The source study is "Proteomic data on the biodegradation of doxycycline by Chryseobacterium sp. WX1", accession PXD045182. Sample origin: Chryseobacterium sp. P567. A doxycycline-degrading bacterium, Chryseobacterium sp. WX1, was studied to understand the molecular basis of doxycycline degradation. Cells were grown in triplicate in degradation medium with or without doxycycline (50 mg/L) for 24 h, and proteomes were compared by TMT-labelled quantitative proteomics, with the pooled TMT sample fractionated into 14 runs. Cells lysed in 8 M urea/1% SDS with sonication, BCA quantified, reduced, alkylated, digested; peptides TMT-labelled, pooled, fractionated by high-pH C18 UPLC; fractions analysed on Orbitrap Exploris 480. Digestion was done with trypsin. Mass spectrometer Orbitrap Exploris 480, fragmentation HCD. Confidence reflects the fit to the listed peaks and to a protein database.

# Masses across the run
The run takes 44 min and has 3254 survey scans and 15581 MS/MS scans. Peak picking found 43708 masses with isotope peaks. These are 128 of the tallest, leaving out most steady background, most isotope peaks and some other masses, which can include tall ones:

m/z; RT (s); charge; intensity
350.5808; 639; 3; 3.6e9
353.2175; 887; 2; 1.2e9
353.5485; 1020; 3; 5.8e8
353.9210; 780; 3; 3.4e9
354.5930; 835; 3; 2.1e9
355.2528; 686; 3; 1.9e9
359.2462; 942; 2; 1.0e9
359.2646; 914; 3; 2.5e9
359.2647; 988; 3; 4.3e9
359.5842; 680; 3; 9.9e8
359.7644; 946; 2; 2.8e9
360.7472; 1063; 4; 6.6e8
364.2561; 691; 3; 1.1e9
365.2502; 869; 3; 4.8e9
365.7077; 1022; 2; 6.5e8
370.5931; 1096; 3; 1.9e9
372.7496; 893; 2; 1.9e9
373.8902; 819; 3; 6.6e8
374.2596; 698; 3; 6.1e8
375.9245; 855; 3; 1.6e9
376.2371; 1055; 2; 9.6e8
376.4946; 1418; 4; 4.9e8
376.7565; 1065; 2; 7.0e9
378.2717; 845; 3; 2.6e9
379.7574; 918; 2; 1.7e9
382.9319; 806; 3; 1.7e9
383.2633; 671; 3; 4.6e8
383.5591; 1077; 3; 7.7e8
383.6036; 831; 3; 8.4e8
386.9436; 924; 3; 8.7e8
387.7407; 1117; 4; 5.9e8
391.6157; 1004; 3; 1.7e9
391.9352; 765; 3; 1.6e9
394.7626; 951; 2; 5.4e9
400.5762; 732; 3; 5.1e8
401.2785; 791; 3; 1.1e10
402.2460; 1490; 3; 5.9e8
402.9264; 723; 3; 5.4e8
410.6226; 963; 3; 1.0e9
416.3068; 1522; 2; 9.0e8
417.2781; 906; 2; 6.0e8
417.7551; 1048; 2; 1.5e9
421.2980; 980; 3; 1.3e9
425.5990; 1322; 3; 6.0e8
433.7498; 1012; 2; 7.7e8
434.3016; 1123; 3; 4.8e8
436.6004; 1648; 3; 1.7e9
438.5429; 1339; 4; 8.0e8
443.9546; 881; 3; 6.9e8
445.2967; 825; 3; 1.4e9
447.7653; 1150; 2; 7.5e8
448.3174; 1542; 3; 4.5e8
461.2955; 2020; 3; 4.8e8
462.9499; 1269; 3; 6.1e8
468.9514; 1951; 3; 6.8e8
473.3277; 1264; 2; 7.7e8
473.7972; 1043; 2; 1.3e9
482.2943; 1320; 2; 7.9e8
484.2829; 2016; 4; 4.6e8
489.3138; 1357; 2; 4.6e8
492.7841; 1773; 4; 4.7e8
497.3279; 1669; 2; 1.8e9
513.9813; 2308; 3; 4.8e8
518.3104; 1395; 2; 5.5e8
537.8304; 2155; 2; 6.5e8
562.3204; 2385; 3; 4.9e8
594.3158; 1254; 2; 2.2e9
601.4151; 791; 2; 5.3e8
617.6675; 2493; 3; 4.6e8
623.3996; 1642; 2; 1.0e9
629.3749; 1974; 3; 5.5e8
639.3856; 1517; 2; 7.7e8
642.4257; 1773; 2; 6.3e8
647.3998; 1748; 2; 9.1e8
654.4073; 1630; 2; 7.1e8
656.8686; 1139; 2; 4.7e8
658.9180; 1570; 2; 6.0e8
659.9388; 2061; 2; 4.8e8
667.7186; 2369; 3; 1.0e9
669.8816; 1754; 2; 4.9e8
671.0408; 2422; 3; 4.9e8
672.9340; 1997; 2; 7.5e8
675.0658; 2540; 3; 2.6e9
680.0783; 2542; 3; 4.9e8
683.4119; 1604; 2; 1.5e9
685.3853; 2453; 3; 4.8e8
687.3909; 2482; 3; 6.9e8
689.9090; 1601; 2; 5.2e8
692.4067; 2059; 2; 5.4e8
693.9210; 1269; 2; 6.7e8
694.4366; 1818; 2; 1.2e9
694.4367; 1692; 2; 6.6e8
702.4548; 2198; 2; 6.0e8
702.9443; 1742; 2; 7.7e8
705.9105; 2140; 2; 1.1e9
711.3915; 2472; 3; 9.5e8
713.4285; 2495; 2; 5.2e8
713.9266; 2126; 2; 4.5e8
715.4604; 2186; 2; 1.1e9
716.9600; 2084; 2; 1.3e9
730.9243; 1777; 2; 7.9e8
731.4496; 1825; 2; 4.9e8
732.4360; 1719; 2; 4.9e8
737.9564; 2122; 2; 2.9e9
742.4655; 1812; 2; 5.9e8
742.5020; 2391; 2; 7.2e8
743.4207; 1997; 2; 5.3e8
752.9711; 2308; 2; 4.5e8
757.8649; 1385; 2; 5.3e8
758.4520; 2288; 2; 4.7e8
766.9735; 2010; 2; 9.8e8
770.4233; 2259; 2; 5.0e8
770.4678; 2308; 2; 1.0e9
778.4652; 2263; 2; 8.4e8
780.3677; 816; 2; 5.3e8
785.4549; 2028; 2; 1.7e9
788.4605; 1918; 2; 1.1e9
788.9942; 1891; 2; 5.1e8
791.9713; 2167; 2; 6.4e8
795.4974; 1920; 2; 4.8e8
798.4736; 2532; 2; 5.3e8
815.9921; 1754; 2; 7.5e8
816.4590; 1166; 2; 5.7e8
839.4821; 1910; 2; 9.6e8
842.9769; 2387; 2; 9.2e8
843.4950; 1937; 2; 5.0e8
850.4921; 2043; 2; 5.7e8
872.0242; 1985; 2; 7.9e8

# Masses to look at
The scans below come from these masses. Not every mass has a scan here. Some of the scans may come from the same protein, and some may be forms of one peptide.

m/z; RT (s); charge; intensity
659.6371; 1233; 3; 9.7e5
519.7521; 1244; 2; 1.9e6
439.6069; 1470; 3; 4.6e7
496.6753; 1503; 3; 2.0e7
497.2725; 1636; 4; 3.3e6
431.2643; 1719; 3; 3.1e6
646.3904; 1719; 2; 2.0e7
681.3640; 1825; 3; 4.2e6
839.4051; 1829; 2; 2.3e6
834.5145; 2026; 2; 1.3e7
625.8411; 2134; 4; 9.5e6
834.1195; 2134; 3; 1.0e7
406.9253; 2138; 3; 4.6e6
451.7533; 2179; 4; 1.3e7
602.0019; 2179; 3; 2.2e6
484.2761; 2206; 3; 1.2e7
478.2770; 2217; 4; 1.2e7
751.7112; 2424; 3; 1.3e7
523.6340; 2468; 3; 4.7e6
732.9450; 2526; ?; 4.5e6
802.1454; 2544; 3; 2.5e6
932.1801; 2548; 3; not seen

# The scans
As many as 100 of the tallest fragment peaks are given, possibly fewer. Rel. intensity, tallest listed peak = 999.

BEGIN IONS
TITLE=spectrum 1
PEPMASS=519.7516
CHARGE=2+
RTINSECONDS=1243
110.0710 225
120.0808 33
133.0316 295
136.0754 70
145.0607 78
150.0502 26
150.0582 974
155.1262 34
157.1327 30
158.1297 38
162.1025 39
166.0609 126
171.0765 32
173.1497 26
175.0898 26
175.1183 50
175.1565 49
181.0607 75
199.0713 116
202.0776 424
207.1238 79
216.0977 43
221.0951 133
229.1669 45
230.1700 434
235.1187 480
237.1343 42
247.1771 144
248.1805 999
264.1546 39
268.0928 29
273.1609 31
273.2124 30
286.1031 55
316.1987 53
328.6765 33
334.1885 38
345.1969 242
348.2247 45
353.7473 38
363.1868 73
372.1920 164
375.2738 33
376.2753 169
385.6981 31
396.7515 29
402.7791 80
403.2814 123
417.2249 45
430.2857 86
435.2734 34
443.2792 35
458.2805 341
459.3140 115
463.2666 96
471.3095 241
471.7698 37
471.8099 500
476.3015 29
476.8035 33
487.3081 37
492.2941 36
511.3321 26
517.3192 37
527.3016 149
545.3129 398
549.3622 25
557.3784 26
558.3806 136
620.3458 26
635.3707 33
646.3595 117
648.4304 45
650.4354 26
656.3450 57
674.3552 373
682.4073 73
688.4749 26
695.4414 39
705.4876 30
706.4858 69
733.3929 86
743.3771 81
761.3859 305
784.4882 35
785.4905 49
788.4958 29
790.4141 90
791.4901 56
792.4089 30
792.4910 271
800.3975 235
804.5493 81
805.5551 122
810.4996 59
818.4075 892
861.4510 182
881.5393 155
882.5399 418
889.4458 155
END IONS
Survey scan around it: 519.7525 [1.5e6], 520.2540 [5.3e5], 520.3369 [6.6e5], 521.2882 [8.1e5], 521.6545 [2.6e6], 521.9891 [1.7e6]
Peak labels: 150.0582 is y1+ | 221.0951 is y2+ | 345.1969 is b1+ | 458.2805 is b2+ | 545.3129 is b3+ | 674.3552 is b4+ | 761.3859 is b5+ | 818.4075 is b6+ | 889.4458 is b7+ | 527.3016 is b3-H2O+ | 656.3450 is b4-H2O+ | 743.3771 is b5-H2O+ | 800.3975 is b6-H2O+ | 430.2857 is a2+ | 517.3192 is a3+ | 646.3595 is a4+ | 733.3929 is a5+ | 790.4141 is a6+ | 861.4510 is a7+ | 216.0977 is internal-SGA | 230.1700 is cleaved tag
Proposed sequence: (tmt)-DISESGAM
Confidence in the match: high, 99%

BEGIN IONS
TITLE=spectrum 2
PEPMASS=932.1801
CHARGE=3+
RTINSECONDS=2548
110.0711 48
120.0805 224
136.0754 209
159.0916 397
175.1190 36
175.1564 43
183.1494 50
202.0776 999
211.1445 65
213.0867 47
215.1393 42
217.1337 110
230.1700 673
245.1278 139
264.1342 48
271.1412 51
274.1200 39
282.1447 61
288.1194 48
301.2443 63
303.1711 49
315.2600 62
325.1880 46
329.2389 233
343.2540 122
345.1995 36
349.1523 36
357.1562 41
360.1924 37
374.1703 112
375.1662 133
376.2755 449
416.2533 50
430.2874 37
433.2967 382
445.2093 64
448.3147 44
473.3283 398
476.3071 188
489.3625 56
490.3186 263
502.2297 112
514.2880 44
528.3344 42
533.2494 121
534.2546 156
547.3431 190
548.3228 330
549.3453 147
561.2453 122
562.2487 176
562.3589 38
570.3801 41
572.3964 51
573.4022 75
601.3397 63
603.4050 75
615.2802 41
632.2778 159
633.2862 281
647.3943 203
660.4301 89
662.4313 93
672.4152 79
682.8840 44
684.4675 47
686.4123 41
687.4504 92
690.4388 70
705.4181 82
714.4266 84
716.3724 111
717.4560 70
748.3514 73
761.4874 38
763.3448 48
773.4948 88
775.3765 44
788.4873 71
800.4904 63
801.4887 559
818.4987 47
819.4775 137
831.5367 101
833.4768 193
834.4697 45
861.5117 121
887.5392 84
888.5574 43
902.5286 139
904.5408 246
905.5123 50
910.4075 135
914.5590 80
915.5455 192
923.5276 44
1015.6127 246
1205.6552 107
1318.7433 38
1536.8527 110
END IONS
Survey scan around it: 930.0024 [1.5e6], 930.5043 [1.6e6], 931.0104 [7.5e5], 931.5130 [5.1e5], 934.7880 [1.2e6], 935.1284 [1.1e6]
Peak labels: 376.2755 is y1+ | 433.2967 is y2+ | 490.3186 is y3+ | 603.4050 is y4+ | 690.4388 is y5+ | 528.3344 is b3+ | 788.4873 is b5+ | 902.5286 is b6+ | 1015.6127 is b7+ | 120.0805 is imm. F | 230.1700 is cleaved tag
Proposed sequence: (tmt)-GIQFINIPTTLLSMC(cam)DASIGGK(tmt)
Confidence in the match: fairly high, 90%

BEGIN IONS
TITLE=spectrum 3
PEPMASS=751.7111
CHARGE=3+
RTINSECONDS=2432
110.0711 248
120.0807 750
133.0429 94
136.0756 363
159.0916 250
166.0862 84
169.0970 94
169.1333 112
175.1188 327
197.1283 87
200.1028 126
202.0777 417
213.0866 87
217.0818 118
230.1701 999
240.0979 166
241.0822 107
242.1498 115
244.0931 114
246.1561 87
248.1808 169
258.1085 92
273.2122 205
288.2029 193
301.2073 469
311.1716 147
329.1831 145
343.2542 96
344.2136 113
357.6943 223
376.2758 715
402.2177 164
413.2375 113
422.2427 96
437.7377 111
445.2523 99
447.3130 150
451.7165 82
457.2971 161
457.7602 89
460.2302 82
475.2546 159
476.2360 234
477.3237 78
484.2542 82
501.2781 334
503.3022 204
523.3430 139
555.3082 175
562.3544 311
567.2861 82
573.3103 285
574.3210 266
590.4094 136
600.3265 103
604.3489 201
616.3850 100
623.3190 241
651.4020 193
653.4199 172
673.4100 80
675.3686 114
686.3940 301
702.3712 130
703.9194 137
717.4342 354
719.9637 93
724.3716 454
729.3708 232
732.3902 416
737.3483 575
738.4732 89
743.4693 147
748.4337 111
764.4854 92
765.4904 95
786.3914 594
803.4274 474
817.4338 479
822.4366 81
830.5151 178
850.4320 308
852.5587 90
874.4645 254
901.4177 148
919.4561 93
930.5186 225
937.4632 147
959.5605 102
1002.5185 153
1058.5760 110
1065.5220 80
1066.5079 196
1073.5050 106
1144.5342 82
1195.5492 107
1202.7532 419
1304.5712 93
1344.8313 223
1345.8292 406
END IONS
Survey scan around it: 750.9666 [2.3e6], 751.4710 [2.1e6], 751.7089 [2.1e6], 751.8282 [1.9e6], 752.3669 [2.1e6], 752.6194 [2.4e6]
Peak labels: 175.1188 is y1+ | 246.1561 is y2+ | 445.2523 is y4+ | 573.3103 is y5+ | 686.3940 is y6+ | 817.4338 is y7+ | 930.5186 is y8+ | 1058.5760 is y9+ | 476.2360 is b2+ | 737.3483 is b4+ | 850.4320 is b5+ | 937.4632 is b6+ | 1066.5079 is b7+ | 1195.5492 is b8+ | 919.4561 is b6-H2O+ | 822.4366 is a5+ | 120.0807 is imm. F | 230.1701 is cleaved tag
Proposed sequence: (tmt)-MDFNLSEEQLMIQQAAR
Confidence in the match: high, 99%

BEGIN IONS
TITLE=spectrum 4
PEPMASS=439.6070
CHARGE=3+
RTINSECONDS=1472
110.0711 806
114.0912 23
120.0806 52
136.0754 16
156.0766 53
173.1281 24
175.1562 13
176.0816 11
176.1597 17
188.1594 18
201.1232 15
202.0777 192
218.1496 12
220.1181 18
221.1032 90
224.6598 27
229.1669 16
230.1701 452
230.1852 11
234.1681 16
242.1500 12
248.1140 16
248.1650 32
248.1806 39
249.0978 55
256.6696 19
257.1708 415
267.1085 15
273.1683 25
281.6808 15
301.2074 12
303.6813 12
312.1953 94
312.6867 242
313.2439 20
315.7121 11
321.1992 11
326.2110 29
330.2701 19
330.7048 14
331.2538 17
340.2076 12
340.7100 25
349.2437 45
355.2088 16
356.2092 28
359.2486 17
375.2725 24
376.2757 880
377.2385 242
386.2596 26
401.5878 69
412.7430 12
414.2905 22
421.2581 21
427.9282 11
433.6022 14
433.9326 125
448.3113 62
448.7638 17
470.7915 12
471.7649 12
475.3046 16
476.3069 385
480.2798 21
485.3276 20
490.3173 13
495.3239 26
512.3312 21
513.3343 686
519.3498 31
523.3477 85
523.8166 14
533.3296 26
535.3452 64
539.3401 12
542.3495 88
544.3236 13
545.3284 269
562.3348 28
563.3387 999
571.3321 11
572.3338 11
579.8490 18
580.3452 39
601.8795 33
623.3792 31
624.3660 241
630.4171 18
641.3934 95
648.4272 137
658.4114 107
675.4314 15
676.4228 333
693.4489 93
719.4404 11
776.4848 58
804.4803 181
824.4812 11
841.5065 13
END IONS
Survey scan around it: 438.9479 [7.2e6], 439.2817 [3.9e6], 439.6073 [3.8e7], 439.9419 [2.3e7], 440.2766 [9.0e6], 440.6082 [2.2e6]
Peak labels: 376.2757 is y1+ | 513.3343 is y2+ | 257.1708 is y2++ | 641.3934 is y3+ | 321.1992 is y3++ | 841.5065 is y5+ | 421.2581 is y5++ | 470.7915 is y6++ | 377.2385 is b1+ | 476.3069 is b2+ | 563.3387 is b3+ | 676.4228 is b4+ | 804.4803 is b5+ | 359.2486 is y1-NH3+ | 495.3239 is y2-H2O+ | 623.3792 is y3-H2O+ | 624.3660 is y3-NH3+ | 312.6867 is y3-NH3++ | 824.4812 is y5-NH3+ | 412.7430 is y5-NH3++ | 545.3284 is b3-H2O+ | 658.4114 is b4-H2O+ | 349.2437 is a1+ | 448.3113 is a2+ | 535.3452 is a3+ | 648.4272 is a4+ | 776.4848 is a5+ | 433.6022 is parent-H2O+++ | 433.9326 is parent-NH3+++ | 173.1281 is internal-SL-CO | 201.1232 is internal-SL | 242.1500 is internal-LQ | 110.0711 is imm. H | 120.0806 is imm. F | 230.1701 is cleaved tag
Proposed sequence: (tmt)-FVSLQHK(tmt)
Confidence in the match: high, 98%

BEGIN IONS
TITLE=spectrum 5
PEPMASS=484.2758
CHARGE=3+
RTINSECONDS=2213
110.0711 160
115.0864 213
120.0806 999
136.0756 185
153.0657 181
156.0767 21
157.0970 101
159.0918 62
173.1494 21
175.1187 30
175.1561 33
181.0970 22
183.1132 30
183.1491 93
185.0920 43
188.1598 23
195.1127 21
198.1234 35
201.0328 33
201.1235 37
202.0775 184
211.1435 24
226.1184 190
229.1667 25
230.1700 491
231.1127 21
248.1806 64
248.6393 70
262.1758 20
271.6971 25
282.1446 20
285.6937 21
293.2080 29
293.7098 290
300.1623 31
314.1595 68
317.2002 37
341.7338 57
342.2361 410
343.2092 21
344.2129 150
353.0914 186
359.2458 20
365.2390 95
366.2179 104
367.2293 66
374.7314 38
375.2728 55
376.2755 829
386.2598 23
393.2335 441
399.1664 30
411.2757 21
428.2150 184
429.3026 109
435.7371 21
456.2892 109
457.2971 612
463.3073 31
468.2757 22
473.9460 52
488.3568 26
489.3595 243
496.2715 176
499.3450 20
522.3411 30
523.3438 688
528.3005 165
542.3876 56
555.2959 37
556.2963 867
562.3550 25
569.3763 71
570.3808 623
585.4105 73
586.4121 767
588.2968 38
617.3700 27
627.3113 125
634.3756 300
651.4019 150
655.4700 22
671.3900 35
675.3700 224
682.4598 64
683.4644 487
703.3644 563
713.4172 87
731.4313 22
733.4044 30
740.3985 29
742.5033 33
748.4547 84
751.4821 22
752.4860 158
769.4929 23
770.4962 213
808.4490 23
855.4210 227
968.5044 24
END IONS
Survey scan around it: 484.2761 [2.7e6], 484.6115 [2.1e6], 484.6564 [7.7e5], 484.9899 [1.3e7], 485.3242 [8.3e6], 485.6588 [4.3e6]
Peak labels: 376.2755 is y1+ | 523.3438 is y2+ | 262.1758 is y2++ | 651.4019 is y3+ | 748.4547 is y4+ | 374.7314 is y4++ | 393.2335 is b1+ | 556.2963 is b2+ | 703.3644 is b3+ | 359.2458 is y1-NH3+ | 634.3756 is y3-NH3+ | 731.4313 is y4-NH3+ | 366.2179 is y4-NH3++ | 365.2390 is a1+ | 528.3005 is a2+ | 675.3700 is a3+ | 120.0806 is imm. F | 136.0756 is imm. Y | 230.1700 is cleaved tag
Proposed sequence: (tmt)-YYFPQFK(tmt)
Confidence in the match: fairly high, 85%

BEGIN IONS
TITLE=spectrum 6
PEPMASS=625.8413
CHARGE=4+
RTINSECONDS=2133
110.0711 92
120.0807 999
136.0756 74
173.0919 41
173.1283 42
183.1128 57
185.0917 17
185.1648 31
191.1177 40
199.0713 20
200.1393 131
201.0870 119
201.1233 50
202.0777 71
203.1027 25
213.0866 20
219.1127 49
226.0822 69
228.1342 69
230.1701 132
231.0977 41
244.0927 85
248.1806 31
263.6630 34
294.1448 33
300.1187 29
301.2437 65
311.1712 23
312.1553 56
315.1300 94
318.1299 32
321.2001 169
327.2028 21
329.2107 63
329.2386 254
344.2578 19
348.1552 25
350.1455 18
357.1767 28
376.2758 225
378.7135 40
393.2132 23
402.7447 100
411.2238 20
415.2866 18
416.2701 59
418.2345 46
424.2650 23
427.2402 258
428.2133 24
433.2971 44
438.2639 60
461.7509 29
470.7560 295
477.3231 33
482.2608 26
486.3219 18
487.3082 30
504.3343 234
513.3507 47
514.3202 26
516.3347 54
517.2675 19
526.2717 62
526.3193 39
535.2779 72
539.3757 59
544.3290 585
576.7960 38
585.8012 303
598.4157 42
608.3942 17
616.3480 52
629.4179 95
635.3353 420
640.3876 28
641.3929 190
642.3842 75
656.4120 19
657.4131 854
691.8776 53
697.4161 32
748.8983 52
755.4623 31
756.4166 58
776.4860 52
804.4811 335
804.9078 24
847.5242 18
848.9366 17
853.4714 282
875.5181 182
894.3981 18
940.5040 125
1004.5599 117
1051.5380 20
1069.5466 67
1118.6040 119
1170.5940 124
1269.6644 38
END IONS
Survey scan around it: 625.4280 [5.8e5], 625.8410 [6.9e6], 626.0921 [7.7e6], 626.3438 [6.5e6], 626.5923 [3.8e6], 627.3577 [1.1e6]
Peak labels: 376.2758 is y1+ | 504.3343 is y2+ | 641.3929 is y3+ | 321.2001 is y3++ | 756.4166 is y4+ | 378.7135 is y4++ | 853.4714 is y5+ | 427.2402 is y5++ | 940.5040 is y6+ | 470.7560 is y6++ | 1069.5466 is y7+ | 535.2779 is y7++ | 1170.5940 is y8+ | 585.8012 is y8++ | 1269.6644 is y9+ | 635.3353 is y9++ | 691.8776 is y10++ | 748.8983 is y11++ | 848.9366 is y13++ | 329.2386 is b1+ | 416.2701 is b2+ | 544.3290 is b3+ | 657.4131 is b4+ | 804.4811 is b5+ | 875.5181 is b6+ | 1004.5599 is b7+ | 1118.6040 is b8+ | 486.3219 is y2-H2O+ | 487.3082 is y2-NH3+ | 418.2345 is y5-H2O++ | 461.7509 is y6-H2O++ | 1051.5380 is y7-H2O+ | 526.2717 is y7-H2O++ | 576.7960 is y8-H2O++ | 804.9078 is y12-NH3++ | 526.3193 is b3-H2O+ | 640.3876 is b4-NH3+ | 301.2437 is a1+ | 516.3347 is a3+ | 629.4179 is a4+ | 776.4860 is a5+ | 847.5242 is a6+ | 173.0919 is internal-AE-CO | 173.1283 is internal-VT-CO | 183.1128 is internal-VT-H2O | 185.0917 is internal-SP | 191.1177 is internal-FA-CO | 200.1393 is internal-NI-CO | 201.0870 is internal-AE | 201.1233 is internal-VT | 203.1027 is internal-TE-CO | 213.0866 is internal-PD | 219.1127 is internal-FA | 226.0822 is internal-EN-H2O | 228.1342 is internal-NI | 231.0977 is internal-TE | 244.0927 is internal-EN | 300.1187 is internal-SPD | 315.1300 is internal-AEN | 318.1299 is internal-TES | 327.2028 is internal-NIV | 348.1552 is internal-FAE | 350.1455 is internal-PDH | 357.1767 is internal-ENI | 428.2133 is internal-AENI | 110.0711 is imm. H | 120.0807 is imm. F | 230.1701 is cleaved tag
Proposed sequence: (tmt)-VSQLFAENIVTESPDHQK(tmt)
Confidence in the match: fairly high, 90%
Not ruled out: (tmt)-VSQIFAENIVTESPDHQK(tmt), very low, 10%
Mass alone cannot separate the I and L versions.

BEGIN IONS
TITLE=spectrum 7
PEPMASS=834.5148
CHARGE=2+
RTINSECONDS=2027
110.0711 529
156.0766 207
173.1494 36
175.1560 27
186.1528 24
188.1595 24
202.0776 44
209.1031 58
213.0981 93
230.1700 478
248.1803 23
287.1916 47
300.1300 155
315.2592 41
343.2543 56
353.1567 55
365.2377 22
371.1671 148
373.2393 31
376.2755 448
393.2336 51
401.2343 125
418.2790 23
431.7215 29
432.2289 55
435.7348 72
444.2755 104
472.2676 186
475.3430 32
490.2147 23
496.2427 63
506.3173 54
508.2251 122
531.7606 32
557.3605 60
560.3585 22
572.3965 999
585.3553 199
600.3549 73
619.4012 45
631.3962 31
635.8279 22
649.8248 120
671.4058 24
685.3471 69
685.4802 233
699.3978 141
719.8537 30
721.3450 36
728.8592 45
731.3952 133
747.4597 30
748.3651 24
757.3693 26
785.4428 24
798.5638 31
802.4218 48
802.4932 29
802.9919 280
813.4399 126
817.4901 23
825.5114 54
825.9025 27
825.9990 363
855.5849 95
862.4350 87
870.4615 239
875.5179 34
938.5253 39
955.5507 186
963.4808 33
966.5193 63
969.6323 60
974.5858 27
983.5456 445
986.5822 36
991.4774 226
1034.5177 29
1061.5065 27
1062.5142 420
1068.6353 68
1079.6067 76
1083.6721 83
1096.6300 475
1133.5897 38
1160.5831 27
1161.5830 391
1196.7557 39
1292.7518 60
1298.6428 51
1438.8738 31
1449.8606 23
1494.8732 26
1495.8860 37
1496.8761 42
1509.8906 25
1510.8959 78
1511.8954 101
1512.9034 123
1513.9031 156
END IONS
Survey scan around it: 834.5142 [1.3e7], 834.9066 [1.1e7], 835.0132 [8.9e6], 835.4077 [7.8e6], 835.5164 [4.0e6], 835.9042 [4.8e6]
Peak labels: 376.2755 is y1+ | 475.3430 is y2+ | 572.3965 is y3+ | 685.4802 is y4+ | 798.5638 is y5+ | 855.5849 is y6+ | 969.6323 is y7+ | 1083.6721 is y8+ | 1196.7557 is y9+ | 287.1916 is b1+ | 401.2343 is b2+ | 472.2676 is b3+ | 585.3553 is b4+ | 699.3978 is b5+ | 813.4399 is b6+ | 870.4615 is b7+ | 983.5456 is b8+ | 1096.6300 is b9+ | 1292.7518 is b11+ | 966.5193 is b8-NH3+ | 1079.6067 is b9-NH3+ | 373.2393 is a2+ | 444.2755 is a3+ | 557.3605 is a4+ | 671.4058 is a5+ | 785.4428 is a6+ | 955.5507 is a8+ | 1068.6353 is a9+ | 825.5114 is parent-H2O++ | 825.9990 is parent-NH3++ | 230.1700 is cleaved tag
Proposed sequence: (tmt)-GNALNNGLLPVK(tmt)
Confidence in the match: high, 99%

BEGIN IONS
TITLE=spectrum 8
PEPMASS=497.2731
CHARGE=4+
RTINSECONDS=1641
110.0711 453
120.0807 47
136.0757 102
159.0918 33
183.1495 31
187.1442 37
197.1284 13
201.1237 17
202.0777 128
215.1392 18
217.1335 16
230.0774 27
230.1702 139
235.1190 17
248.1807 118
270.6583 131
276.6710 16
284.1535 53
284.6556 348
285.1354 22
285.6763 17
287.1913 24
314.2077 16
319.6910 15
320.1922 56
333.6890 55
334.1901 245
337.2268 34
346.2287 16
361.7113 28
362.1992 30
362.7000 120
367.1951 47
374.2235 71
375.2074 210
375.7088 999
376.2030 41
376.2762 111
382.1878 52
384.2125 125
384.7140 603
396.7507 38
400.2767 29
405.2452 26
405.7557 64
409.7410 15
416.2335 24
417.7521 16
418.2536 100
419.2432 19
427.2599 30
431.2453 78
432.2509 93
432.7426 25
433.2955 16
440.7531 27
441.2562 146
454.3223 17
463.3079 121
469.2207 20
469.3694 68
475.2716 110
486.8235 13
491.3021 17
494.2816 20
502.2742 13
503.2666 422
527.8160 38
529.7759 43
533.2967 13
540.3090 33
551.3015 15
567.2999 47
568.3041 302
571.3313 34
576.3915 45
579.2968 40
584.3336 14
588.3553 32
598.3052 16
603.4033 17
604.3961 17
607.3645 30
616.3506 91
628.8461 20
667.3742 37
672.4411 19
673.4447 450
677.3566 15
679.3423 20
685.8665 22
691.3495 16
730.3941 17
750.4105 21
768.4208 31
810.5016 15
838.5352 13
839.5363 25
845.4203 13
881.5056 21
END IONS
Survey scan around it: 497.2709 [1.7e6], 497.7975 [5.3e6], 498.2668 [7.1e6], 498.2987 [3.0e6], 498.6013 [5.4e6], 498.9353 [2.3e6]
Peak labels: 376.2762 is y1+ | 463.3079 is y2+ | 576.3915 is y3+ | 673.4447 is y4+ | 337.2268 is y4++ | 810.5016 is y5+ | 405.7557 is y5++ | 527.8160 is y7++ | 571.3313 is y8++ | 628.8461 is y9++ | 685.8665 is y10++ | 567.2999 is y13+++ | 287.1913 is b1+ | 374.2235 is b2+ | 503.2666 is b3+ | 616.3506 is b4+ | 730.3941 is b5+ | 845.4203 is b6+ | 396.7507 is y5-H2O++ | 677.3566 is y10-NH3++ | 346.2287 is a2+ | 475.2716 is a3+ | 588.3553 is a4+ | 382.1878 is internal-PFH | 469.2207 is internal-SPFH | 110.0711 is imm. H | 120.0807 is imm. F | 230.1702 is cleaved tag
Proposed sequence: (tmt)-GSEINDSPFHPISK(tmt)
Confidence in the match: high, 99%

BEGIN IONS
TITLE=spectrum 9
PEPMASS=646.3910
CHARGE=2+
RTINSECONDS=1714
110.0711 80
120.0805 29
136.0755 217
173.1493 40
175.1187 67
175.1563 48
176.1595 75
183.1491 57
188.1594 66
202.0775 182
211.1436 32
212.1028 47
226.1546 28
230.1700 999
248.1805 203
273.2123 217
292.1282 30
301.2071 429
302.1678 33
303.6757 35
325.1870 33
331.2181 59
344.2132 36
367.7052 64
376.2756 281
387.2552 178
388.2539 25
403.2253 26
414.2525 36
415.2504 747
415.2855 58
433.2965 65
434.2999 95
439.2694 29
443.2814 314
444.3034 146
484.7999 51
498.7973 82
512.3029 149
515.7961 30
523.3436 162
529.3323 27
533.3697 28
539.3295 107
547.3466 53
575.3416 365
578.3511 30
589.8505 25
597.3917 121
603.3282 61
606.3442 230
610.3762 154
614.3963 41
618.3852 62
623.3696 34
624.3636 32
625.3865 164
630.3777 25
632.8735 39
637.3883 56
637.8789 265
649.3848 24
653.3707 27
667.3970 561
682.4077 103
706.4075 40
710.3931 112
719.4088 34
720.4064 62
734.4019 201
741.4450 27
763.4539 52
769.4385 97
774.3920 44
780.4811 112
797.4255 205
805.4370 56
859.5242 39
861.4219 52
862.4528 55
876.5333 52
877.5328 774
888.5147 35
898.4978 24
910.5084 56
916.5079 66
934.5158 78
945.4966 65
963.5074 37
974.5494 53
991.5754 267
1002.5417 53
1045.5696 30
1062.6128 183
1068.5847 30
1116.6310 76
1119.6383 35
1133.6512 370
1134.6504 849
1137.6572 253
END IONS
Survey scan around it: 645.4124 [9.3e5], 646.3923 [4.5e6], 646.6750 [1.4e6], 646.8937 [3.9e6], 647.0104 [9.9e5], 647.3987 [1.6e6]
Peak labels: 376.2756 is y1+ | 523.3436 is y2+ | 610.3762 is y3+ | 667.3970 is y4+ | 780.4811 is y5+ | 877.5328 is y6+ | 439.2694 is y6++ | 991.5754 is y7+ | 301.2071 is b1+ | 415.2504 is b2+ | 512.3029 is b3+ | 625.3865 is b4+ | 682.4077 is b5+ | 769.4385 is b6+ | 916.5079 is b7+ | 649.3848 is y4-H2O+ | 763.4539 is y5-NH3+ | 859.5242 is y6-H2O+ | 974.5494 is y7-NH3+ | 898.4978 is b7-H2O+ | 273.2123 is a1+ | 387.2552 is a2+ | 597.3917 is a4+ | 741.4450 is a6+ | 888.5147 is a7+ | 637.3883 is parent-H2O++ | 637.8789 is parent-NH3++ | 292.1282 is internal-GSF | 325.1870 is internal-NPI | 120.0805 is imm. F | 230.1700 is cleaved tag
Proposed sequence: (tmt)-ANPIGSFK(tmt)
Confidence in the match: high, 99%

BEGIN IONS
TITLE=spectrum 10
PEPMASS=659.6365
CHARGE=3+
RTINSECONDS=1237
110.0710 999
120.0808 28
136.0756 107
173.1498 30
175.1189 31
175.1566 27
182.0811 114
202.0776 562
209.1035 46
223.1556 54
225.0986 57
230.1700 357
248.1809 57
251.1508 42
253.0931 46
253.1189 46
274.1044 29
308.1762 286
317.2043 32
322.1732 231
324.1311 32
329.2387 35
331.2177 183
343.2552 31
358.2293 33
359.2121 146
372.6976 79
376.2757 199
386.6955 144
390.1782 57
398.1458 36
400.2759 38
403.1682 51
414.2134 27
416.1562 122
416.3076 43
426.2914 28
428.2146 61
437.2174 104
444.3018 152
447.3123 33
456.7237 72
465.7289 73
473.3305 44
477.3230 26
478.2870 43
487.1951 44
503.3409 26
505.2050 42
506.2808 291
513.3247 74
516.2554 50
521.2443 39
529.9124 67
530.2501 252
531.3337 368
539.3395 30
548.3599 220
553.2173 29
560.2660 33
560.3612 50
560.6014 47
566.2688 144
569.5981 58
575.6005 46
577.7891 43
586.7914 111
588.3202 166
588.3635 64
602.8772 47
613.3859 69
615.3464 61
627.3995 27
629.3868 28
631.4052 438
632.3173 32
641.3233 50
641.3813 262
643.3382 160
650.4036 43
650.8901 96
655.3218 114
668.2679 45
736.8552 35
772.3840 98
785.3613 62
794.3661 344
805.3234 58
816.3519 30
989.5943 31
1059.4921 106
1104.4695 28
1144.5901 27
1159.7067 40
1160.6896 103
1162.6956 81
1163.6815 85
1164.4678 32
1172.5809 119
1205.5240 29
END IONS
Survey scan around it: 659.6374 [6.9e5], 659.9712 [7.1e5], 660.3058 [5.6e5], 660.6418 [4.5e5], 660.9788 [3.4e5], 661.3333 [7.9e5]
Peak labels: 182.0811 is y1+ | 253.1189 is y2+ | 390.1782 is y3+ | 505.2050 is y4+ | 668.2679 is y5+ | 805.3234 is y6+ | 403.1682 is y6++ | 1104.4695 is y9+ | 1205.5240 is y10+ | 359.2121 is b1+ | 506.2808 is b2+ | 643.3382 is b3+ | 322.1732 is b3++ | 772.3840 is b4+ | 386.6955 is b4++ | 437.2174 is b5++ | 465.7289 is b6++ | 1059.4921 is b7+ | 530.2501 is b7++ | 1172.5809 is b8+ | 586.7914 is b8++ | 655.3218 is b9++ | 736.8552 is b10++ | 794.3661 is b11++ | 487.1951 is y4-H2O+ | 428.2146 is b5-H2O++ | 456.7237 is b6-H2O++ | 521.2443 is b7-H2O++ | 577.7891 is b8-H2O++ | 785.3613 is b11-H2O++ | 331.2177 is a1+ | 478.2870 is a2+ | 615.3464 is a3+ | 1144.5901 is a8+ | 209.1035 is internal-HA | 223.1556 is internal-LH-CO | 225.0986 is internal-DH-CO | 251.1508 is internal-LH | 253.0931 is internal-DH | 324.1311 is internal-DHA | 414.2134 is internal-LHY | 416.1562 is internal-HYD | 553.2173 is internal-HYDH | 110.0710 is imm. H | 120.0808 is imm. F | 136.0756 is imm. Y | 230.1700 is cleaved tag
Proposed sequence: (tmt)-EFHETGELHYDHAY
Confidence in the match: high, 99%

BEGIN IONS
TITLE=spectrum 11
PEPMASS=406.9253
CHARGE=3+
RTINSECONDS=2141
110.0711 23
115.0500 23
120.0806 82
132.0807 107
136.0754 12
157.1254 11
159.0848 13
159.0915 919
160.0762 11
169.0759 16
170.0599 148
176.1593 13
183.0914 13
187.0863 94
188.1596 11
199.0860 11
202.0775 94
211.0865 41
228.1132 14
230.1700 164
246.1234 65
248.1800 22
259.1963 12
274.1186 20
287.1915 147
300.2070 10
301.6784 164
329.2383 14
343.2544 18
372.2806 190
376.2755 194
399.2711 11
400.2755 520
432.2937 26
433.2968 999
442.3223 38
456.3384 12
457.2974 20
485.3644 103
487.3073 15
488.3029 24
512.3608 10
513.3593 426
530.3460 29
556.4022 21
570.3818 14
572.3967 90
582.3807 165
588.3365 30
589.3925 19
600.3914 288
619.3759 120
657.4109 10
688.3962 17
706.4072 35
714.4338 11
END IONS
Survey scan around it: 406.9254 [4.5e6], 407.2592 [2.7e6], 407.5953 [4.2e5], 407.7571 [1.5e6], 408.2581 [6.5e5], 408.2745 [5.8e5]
Peak labels: 376.2755 is y1+ | 433.2968 is y2+ | 619.3759 is y3+ | 706.4072 is y4+ | 287.1915 is b1+ | 400.2755 is b2+ | 513.3593 is b3+ | 600.3914 is b4+ | 301.6784 is y3-NH3++ | 688.3962 is y4-H2O+ | 582.3807 is b4-H2O+ | 259.1963 is a1+ | 372.2806 is a2+ | 485.3644 is a3+ | 572.3967 is a4+ | 246.1234 is internal-SW-CO | 274.1186 is internal-SW | 159.0915 is imm. W | 230.1700 is cleaved tag
Proposed sequence: (tmt)-GLLSWGK(tmt)
Confidence in the match: fairly high, 90%

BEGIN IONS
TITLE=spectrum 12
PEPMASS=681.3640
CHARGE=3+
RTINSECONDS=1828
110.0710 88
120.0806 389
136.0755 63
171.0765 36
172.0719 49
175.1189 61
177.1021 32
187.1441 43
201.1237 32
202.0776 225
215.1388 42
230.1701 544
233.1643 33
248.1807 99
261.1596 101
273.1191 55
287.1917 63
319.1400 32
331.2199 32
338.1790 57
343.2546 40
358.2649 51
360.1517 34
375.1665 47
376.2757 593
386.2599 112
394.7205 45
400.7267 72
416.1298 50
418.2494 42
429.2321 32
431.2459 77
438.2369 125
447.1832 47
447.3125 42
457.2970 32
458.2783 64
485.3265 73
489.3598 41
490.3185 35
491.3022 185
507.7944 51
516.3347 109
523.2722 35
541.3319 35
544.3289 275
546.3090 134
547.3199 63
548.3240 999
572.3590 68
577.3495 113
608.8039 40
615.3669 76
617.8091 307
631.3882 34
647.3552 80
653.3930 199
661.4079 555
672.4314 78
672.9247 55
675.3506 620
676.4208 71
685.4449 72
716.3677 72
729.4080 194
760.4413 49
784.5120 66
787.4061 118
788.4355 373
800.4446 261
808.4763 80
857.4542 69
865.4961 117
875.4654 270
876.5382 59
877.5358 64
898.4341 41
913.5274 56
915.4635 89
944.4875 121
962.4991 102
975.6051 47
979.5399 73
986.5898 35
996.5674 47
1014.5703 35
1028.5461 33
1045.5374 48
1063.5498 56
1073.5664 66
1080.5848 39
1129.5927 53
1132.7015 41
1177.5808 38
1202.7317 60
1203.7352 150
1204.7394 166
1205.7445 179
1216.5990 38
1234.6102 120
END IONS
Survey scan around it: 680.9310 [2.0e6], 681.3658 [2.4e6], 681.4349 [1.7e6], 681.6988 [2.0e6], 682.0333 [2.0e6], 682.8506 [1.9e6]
Peak labels: 376.2757 is y1+ | 491.3022 is y2+ | 548.3240 is y3+ | 661.4079 is y4+ | 808.4763 is y5+ | 865.4961 is y6+ | 979.5399 is y7+ | 1080.5848 is y8+ | 331.2199 is b1+ | 418.2494 is b2+ | 546.3090 is b3+ | 675.3506 is b4+ | 788.4355 is b5+ | 875.4654 is b6+ | 962.4991 is b7+ | 1063.5498 is b8+ | 1177.5808 is b9+ | 1234.6102 is b10+ | 358.2649 is y1-H2O+ | 857.4542 is b6-H2O+ | 944.4875 is b7-H2O+ | 1045.5374 is b8-H2O+ | 1216.5990 is b10-H2O+ | 647.3552 is a4+ | 760.4413 is a5+ | 172.0719 is internal-NG | 201.1237 is internal-LS | 233.1643 is internal-FL-CO | 261.1596 is internal-FL | 273.1191 is internal-TNG | 319.1400 is internal-NGF | 360.1517 is internal-STNG | 120.0806 is imm. F | 230.1701 is cleaved tag
Proposed sequence: (tmt)-TSQELSSTNGFLGDK(tmt)
Confidence in the match: high, 99%

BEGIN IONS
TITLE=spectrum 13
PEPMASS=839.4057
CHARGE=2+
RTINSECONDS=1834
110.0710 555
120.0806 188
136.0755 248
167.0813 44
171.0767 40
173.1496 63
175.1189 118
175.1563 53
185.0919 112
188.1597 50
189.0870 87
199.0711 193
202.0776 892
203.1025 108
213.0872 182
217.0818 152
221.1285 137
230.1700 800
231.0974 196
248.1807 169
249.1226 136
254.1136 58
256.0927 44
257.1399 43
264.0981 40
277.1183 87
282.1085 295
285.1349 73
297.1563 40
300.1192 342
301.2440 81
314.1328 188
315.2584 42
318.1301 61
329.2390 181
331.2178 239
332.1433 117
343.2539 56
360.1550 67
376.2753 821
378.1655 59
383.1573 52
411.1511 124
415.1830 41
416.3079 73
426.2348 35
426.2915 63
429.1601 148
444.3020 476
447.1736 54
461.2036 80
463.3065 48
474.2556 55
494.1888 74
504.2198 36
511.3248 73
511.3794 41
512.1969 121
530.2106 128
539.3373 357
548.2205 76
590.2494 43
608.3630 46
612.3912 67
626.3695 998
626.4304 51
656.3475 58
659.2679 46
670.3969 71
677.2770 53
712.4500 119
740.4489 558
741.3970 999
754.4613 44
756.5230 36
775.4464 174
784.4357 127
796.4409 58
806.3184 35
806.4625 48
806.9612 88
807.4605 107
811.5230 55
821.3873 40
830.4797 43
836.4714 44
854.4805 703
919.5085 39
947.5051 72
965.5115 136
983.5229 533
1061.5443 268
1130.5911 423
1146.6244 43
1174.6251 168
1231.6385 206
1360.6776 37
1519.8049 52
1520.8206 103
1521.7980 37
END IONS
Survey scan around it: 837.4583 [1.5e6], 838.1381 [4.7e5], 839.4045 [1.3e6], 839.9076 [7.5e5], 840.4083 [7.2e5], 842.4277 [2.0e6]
Peak labels: 376.2753 is y1+ | 539.3373 is y2+ | 626.3695 is y3+ | 741.3970 is y4+ | 854.4805 is y5+ | 983.5229 is y6+ | 1130.5911 is y7+ | 1231.6385 is y8+ | 1360.6776 is y9+ | 217.0818 is b2+ | 318.1301 is b3+ | 447.1736 is b4+ | 548.2205 is b5+ | 608.3630 is y3-H2O+ | 836.4714 is y5-H2O+ | 965.5115 is y6-H2O+ | 199.0711 is b2-H2O+ | 300.1192 is b3-H2O+ | 429.1601 is b4-H2O+ | 530.2106 is b5-H2O+ | 677.2770 is b6-H2O+ | 806.3184 is b7-H2O+ | 189.0870 is a2+ | 185.0919 is internal-TT-H2O | 203.1025 is internal-TT | 213.0872 is internal-TE-H2O | 221.1285 is internal-TF-CO | 231.0974 is internal-TE | 249.1226 is internal-TF | 277.1183 is internal-FE | 314.1328 is internal-TTE-H2O | 332.1433 is internal-TTE | 360.1550 is internal-ETF-H2O | 378.1655 is internal-ETF | 120.0806 is imm. F | 136.0755 is imm. Y | 230.1700 is cleaved tag
Proposed sequence: DTTETFELDSYK(tmt)
Confidence in the match: high, 99%

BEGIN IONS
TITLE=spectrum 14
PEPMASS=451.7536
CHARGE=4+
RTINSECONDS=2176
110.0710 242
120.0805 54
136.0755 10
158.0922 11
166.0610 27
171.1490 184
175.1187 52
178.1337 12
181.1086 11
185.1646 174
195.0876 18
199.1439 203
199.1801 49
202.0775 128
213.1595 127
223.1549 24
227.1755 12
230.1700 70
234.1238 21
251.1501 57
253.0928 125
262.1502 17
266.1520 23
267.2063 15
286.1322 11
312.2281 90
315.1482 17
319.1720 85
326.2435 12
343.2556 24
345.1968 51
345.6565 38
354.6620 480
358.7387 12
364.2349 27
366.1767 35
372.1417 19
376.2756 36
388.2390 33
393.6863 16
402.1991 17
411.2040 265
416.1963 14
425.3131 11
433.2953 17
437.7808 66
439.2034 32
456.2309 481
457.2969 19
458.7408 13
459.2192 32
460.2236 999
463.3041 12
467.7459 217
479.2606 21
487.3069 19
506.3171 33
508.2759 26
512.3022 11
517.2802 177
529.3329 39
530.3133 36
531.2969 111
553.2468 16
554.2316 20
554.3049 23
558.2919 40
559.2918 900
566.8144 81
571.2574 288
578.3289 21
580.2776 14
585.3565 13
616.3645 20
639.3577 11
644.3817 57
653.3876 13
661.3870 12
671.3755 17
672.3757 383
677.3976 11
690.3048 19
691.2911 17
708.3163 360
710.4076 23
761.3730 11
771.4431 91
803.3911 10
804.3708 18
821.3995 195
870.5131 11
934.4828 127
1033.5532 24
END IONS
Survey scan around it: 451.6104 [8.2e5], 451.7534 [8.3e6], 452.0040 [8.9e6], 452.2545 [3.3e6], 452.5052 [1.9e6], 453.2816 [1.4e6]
Peak labels: 175.1187 is y1+ | 262.1502 is y2+ | 319.1720 is y3+ | 456.2309 is y4+ | 571.2574 is y5+ | 286.1322 is y5++ | 708.3163 is y6+ | 354.6620 is y6++ | 821.3995 is y7+ | 411.2040 is y7++ | 934.4828 is y8+ | 467.7459 is y8++ | 1033.5532 is y9+ | 517.2802 is y9++ | 566.8144 is y10++ | 345.1968 is b1+ | 460.2236 is b2+ | 559.2918 is b3+ | 672.3757 is b4+ | 771.4431 is b5+ | 870.5131 is b6+ | 158.0922 is y1-NH3+ | 439.2034 is y4-NH3+ | 553.2468 is y5-H2O+ | 554.2316 is y5-NH3+ | 690.3048 is y6-H2O+ | 691.2911 is y6-NH3+ | 345.6565 is y6-H2O++ | 803.3911 is y7-H2O+ | 804.3708 is y7-NH3+ | 402.1991 is y7-H2O++ | 458.7408 is y8-H2O++ | 508.2759 is y9-H2O++ | 531.2969 is a3+ | 644.3817 is a4+ | 171.1490 is internal-VV-CO | 185.1646 is internal-VI-CO | 195.0876 is internal-HG | 199.1439 is internal-VV | 199.1801 is internal-LL-CO | 213.1595 is internal-VI | 223.1549 is internal-LH-CO | 227.1755 is internal-LL | 251.1501 is internal-LH | 253.0928 is internal-HD | 312.2281 is internal-VIV | 326.2435 is internal-VLL | 364.2349 is internal-LLH | 366.1767 is internal-LHD | 425.3131 is internal-IVVL | 463.3041 is internal-VLLH | 479.2606 is internal-LLHD | 110.0710 is imm. H | 230.1700 is cleaved tag
Proposed sequence: (tmt)-DDVIVVLLHDHGSR
Confidence in the match: high, 99%

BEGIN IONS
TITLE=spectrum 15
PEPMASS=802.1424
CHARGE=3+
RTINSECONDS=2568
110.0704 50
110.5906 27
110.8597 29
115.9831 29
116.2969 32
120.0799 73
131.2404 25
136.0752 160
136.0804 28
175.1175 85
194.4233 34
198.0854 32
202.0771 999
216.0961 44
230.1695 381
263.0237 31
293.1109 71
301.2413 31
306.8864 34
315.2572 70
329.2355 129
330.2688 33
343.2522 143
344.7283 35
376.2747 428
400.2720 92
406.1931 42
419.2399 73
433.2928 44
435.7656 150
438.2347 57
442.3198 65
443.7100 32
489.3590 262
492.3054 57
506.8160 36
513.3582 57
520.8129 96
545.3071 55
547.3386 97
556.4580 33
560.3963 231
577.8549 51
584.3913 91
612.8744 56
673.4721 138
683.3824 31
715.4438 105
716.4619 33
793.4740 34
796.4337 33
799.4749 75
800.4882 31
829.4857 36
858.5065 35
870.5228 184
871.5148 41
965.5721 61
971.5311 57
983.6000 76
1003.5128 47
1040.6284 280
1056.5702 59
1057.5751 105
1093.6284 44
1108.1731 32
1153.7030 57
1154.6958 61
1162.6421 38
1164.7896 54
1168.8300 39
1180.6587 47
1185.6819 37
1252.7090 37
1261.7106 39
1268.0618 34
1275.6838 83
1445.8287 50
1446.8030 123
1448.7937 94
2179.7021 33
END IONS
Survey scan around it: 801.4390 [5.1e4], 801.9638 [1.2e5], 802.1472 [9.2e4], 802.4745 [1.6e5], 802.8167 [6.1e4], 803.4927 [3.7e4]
Peak labels: 376.2747 is y1+ | 489.3590 is y2+ | 560.3963 is y3+ | 673.4721 is y4+ | 965.5721 is y6+ | 1093.6284 is y8+ | 1180.6587 is y9+ | 343.2522 is b1+ | 400.2720 is b2+ | 513.3582 is b3+ | 584.3913 is b4+ | 799.4749 is b6+ | 870.5228 is b7+ | 983.6000 is b8+ | 1040.6284 is b9+ | 1153.7030 is b10+ | 1162.6421 is y9-H2O+ | 858.5065 is y15-H2O++ | 315.2572 is a1+ | 198.0854 is internal-ASG-H2O | 216.0961 is internal-ASG | 406.1931 is internal-YEL | 136.0752 is imm. Y | 230.1695 is cleaved tag
Proposed sequence: (tmt)-IGIASQALGIASGAYELALK(tmt)
Confidence in the match: high, 99%

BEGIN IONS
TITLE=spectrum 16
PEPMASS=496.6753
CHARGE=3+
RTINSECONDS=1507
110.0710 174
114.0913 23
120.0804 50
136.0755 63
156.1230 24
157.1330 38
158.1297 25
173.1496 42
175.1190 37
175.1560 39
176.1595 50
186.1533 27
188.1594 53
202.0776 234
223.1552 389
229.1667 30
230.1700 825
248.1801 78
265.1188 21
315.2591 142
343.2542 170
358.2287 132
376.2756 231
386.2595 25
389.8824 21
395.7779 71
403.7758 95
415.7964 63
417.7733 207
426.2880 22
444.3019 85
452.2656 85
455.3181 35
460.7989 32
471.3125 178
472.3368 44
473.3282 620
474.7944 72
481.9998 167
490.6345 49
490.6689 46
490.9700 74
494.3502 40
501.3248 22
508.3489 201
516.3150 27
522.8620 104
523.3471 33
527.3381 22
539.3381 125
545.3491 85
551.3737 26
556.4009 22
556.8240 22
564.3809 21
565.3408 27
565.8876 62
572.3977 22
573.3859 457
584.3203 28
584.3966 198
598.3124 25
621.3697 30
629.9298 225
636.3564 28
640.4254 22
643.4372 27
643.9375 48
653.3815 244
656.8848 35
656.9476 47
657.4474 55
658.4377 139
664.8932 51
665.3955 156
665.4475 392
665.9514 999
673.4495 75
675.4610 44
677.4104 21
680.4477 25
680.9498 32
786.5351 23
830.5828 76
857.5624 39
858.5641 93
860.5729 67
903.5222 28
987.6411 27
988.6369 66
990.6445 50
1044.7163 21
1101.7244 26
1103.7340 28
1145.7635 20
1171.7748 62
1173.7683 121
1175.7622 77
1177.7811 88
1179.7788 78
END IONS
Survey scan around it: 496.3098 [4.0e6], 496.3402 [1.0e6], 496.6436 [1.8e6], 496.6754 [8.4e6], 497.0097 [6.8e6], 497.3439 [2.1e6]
Peak labels: none made
Proposed sequence: no confident match

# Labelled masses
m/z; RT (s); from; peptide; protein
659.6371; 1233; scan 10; (tmt)-EFHETGELHYDHAY; Cystathionine beta-synthase (A0A0N0ZVR1)
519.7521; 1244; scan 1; (tmt)-DISESGAM; Cyclohex-1-ene-1-carbonyl-CoA dehydrogenase (A0A411DLF9)
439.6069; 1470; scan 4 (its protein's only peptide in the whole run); (tmt)-FVSLQHK(tmt); FAD-binding oxidoreductase (A0A411DQV4) (rests on one peptide)
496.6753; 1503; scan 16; not assigned; -
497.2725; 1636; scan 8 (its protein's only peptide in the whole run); (tmt)-GSEINDSPFHPISK(tmt); Magnesium chelatase (A0AAD0YPE6) (rests on one peptide)
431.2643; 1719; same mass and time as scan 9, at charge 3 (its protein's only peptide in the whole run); (tmt)-ANPIGSFK(tmt); MFS transporter (A0A411DM30) (rests on one peptide)
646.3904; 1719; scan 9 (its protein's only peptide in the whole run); (tmt)-ANPIGSFK(tmt); MFS transporter (A0A411DM30) (rests on one peptide)
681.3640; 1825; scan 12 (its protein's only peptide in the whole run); (tmt)-TSQELSSTNGFLGDK(tmt); Glucose-1-phosphate thymidylyltransferase (A0A411DTS6) (rests on one peptide)
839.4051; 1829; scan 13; DTTETFELDSYK(tmt); leuD
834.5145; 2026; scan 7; (tmt)-GNALNNGLLPVK(tmt); leuD
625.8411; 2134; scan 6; (tmt)-VSQLFAENIVTESPDHQK(tmt); Gliding motility protein GldB (A0A411DJD2)
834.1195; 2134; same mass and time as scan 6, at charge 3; (tmt)-VSQLFAENIVTESPDHQK(tmt); Gliding motility protein GldB (A0A411DJD2)
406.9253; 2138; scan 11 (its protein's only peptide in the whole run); (tmt)-GLLSWGK(tmt); 3-hydroxybutyryl-CoA dehydrogenase (A0A411DSK1) (rests on one peptide)
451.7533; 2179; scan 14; (tmt)-DDVIVVLLHDHGSR; Cystathionine beta-synthase (A0A0N0ZVR1)
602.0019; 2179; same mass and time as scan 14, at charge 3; (tmt)-DDVIVVLLHDHGSR; Cystathionine beta-synthase (A0A0N0ZVR1)
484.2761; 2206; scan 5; (tmt)-YYFPQFK(tmt); Gliding motility protein GldB (A0A411DJD2)
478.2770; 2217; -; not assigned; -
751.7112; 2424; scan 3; (tmt)-MDFNLSEEQLMIQQAAR; Cyclohex-1-ene-1-carbonyl-CoA dehydrogenase (A0A411DLF9)
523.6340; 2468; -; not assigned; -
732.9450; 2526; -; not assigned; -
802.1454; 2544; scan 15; (tmt)-IGIASQALGIASGAYELALK(tmt); Cyclohex-1-ene-1-carbonyl-CoA dehydrogenase (A0A411DLF9)
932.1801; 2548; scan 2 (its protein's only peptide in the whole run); (tmt)-GIQFINIPTTLLSMC(cam)DASIGGK(tmt); aroB (rests on one peptide)

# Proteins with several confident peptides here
- Scans 1, 3 and 15: 3 peptides of Cyclohex-1-ene-1-carbonyl-CoA dehydrogenase (EU348_08455, A0A411DLF9, Chryseobacterium indologenes). These scans cover residues 1-17, 244-263 and 311-318 of its 379 residues.
- Scans 5 and 6: 2 peptides of Gliding motility protein GldB (EU348_04440, A0A411DJD2, Chryseobacterium indologenes). These scans cover residues 130-136 and 198-215 of its 345 residues.
- Scans 7 and 13: 2 peptides of 3-isopropylmalate dehydratase small subunit (leuD, A0A411DMS8, Chryseobacterium indologenes). These scans cover residues 109-120 and 154-165 of its 202 residues.
- Scans 10 and 14: 2 peptides of Cystathionine beta-synthase (AOB46_21330, A0A0N0ZVR1, Chryseobacterium indologenes). These scans cover residues 215-228 and 296-309 of its 327 residues.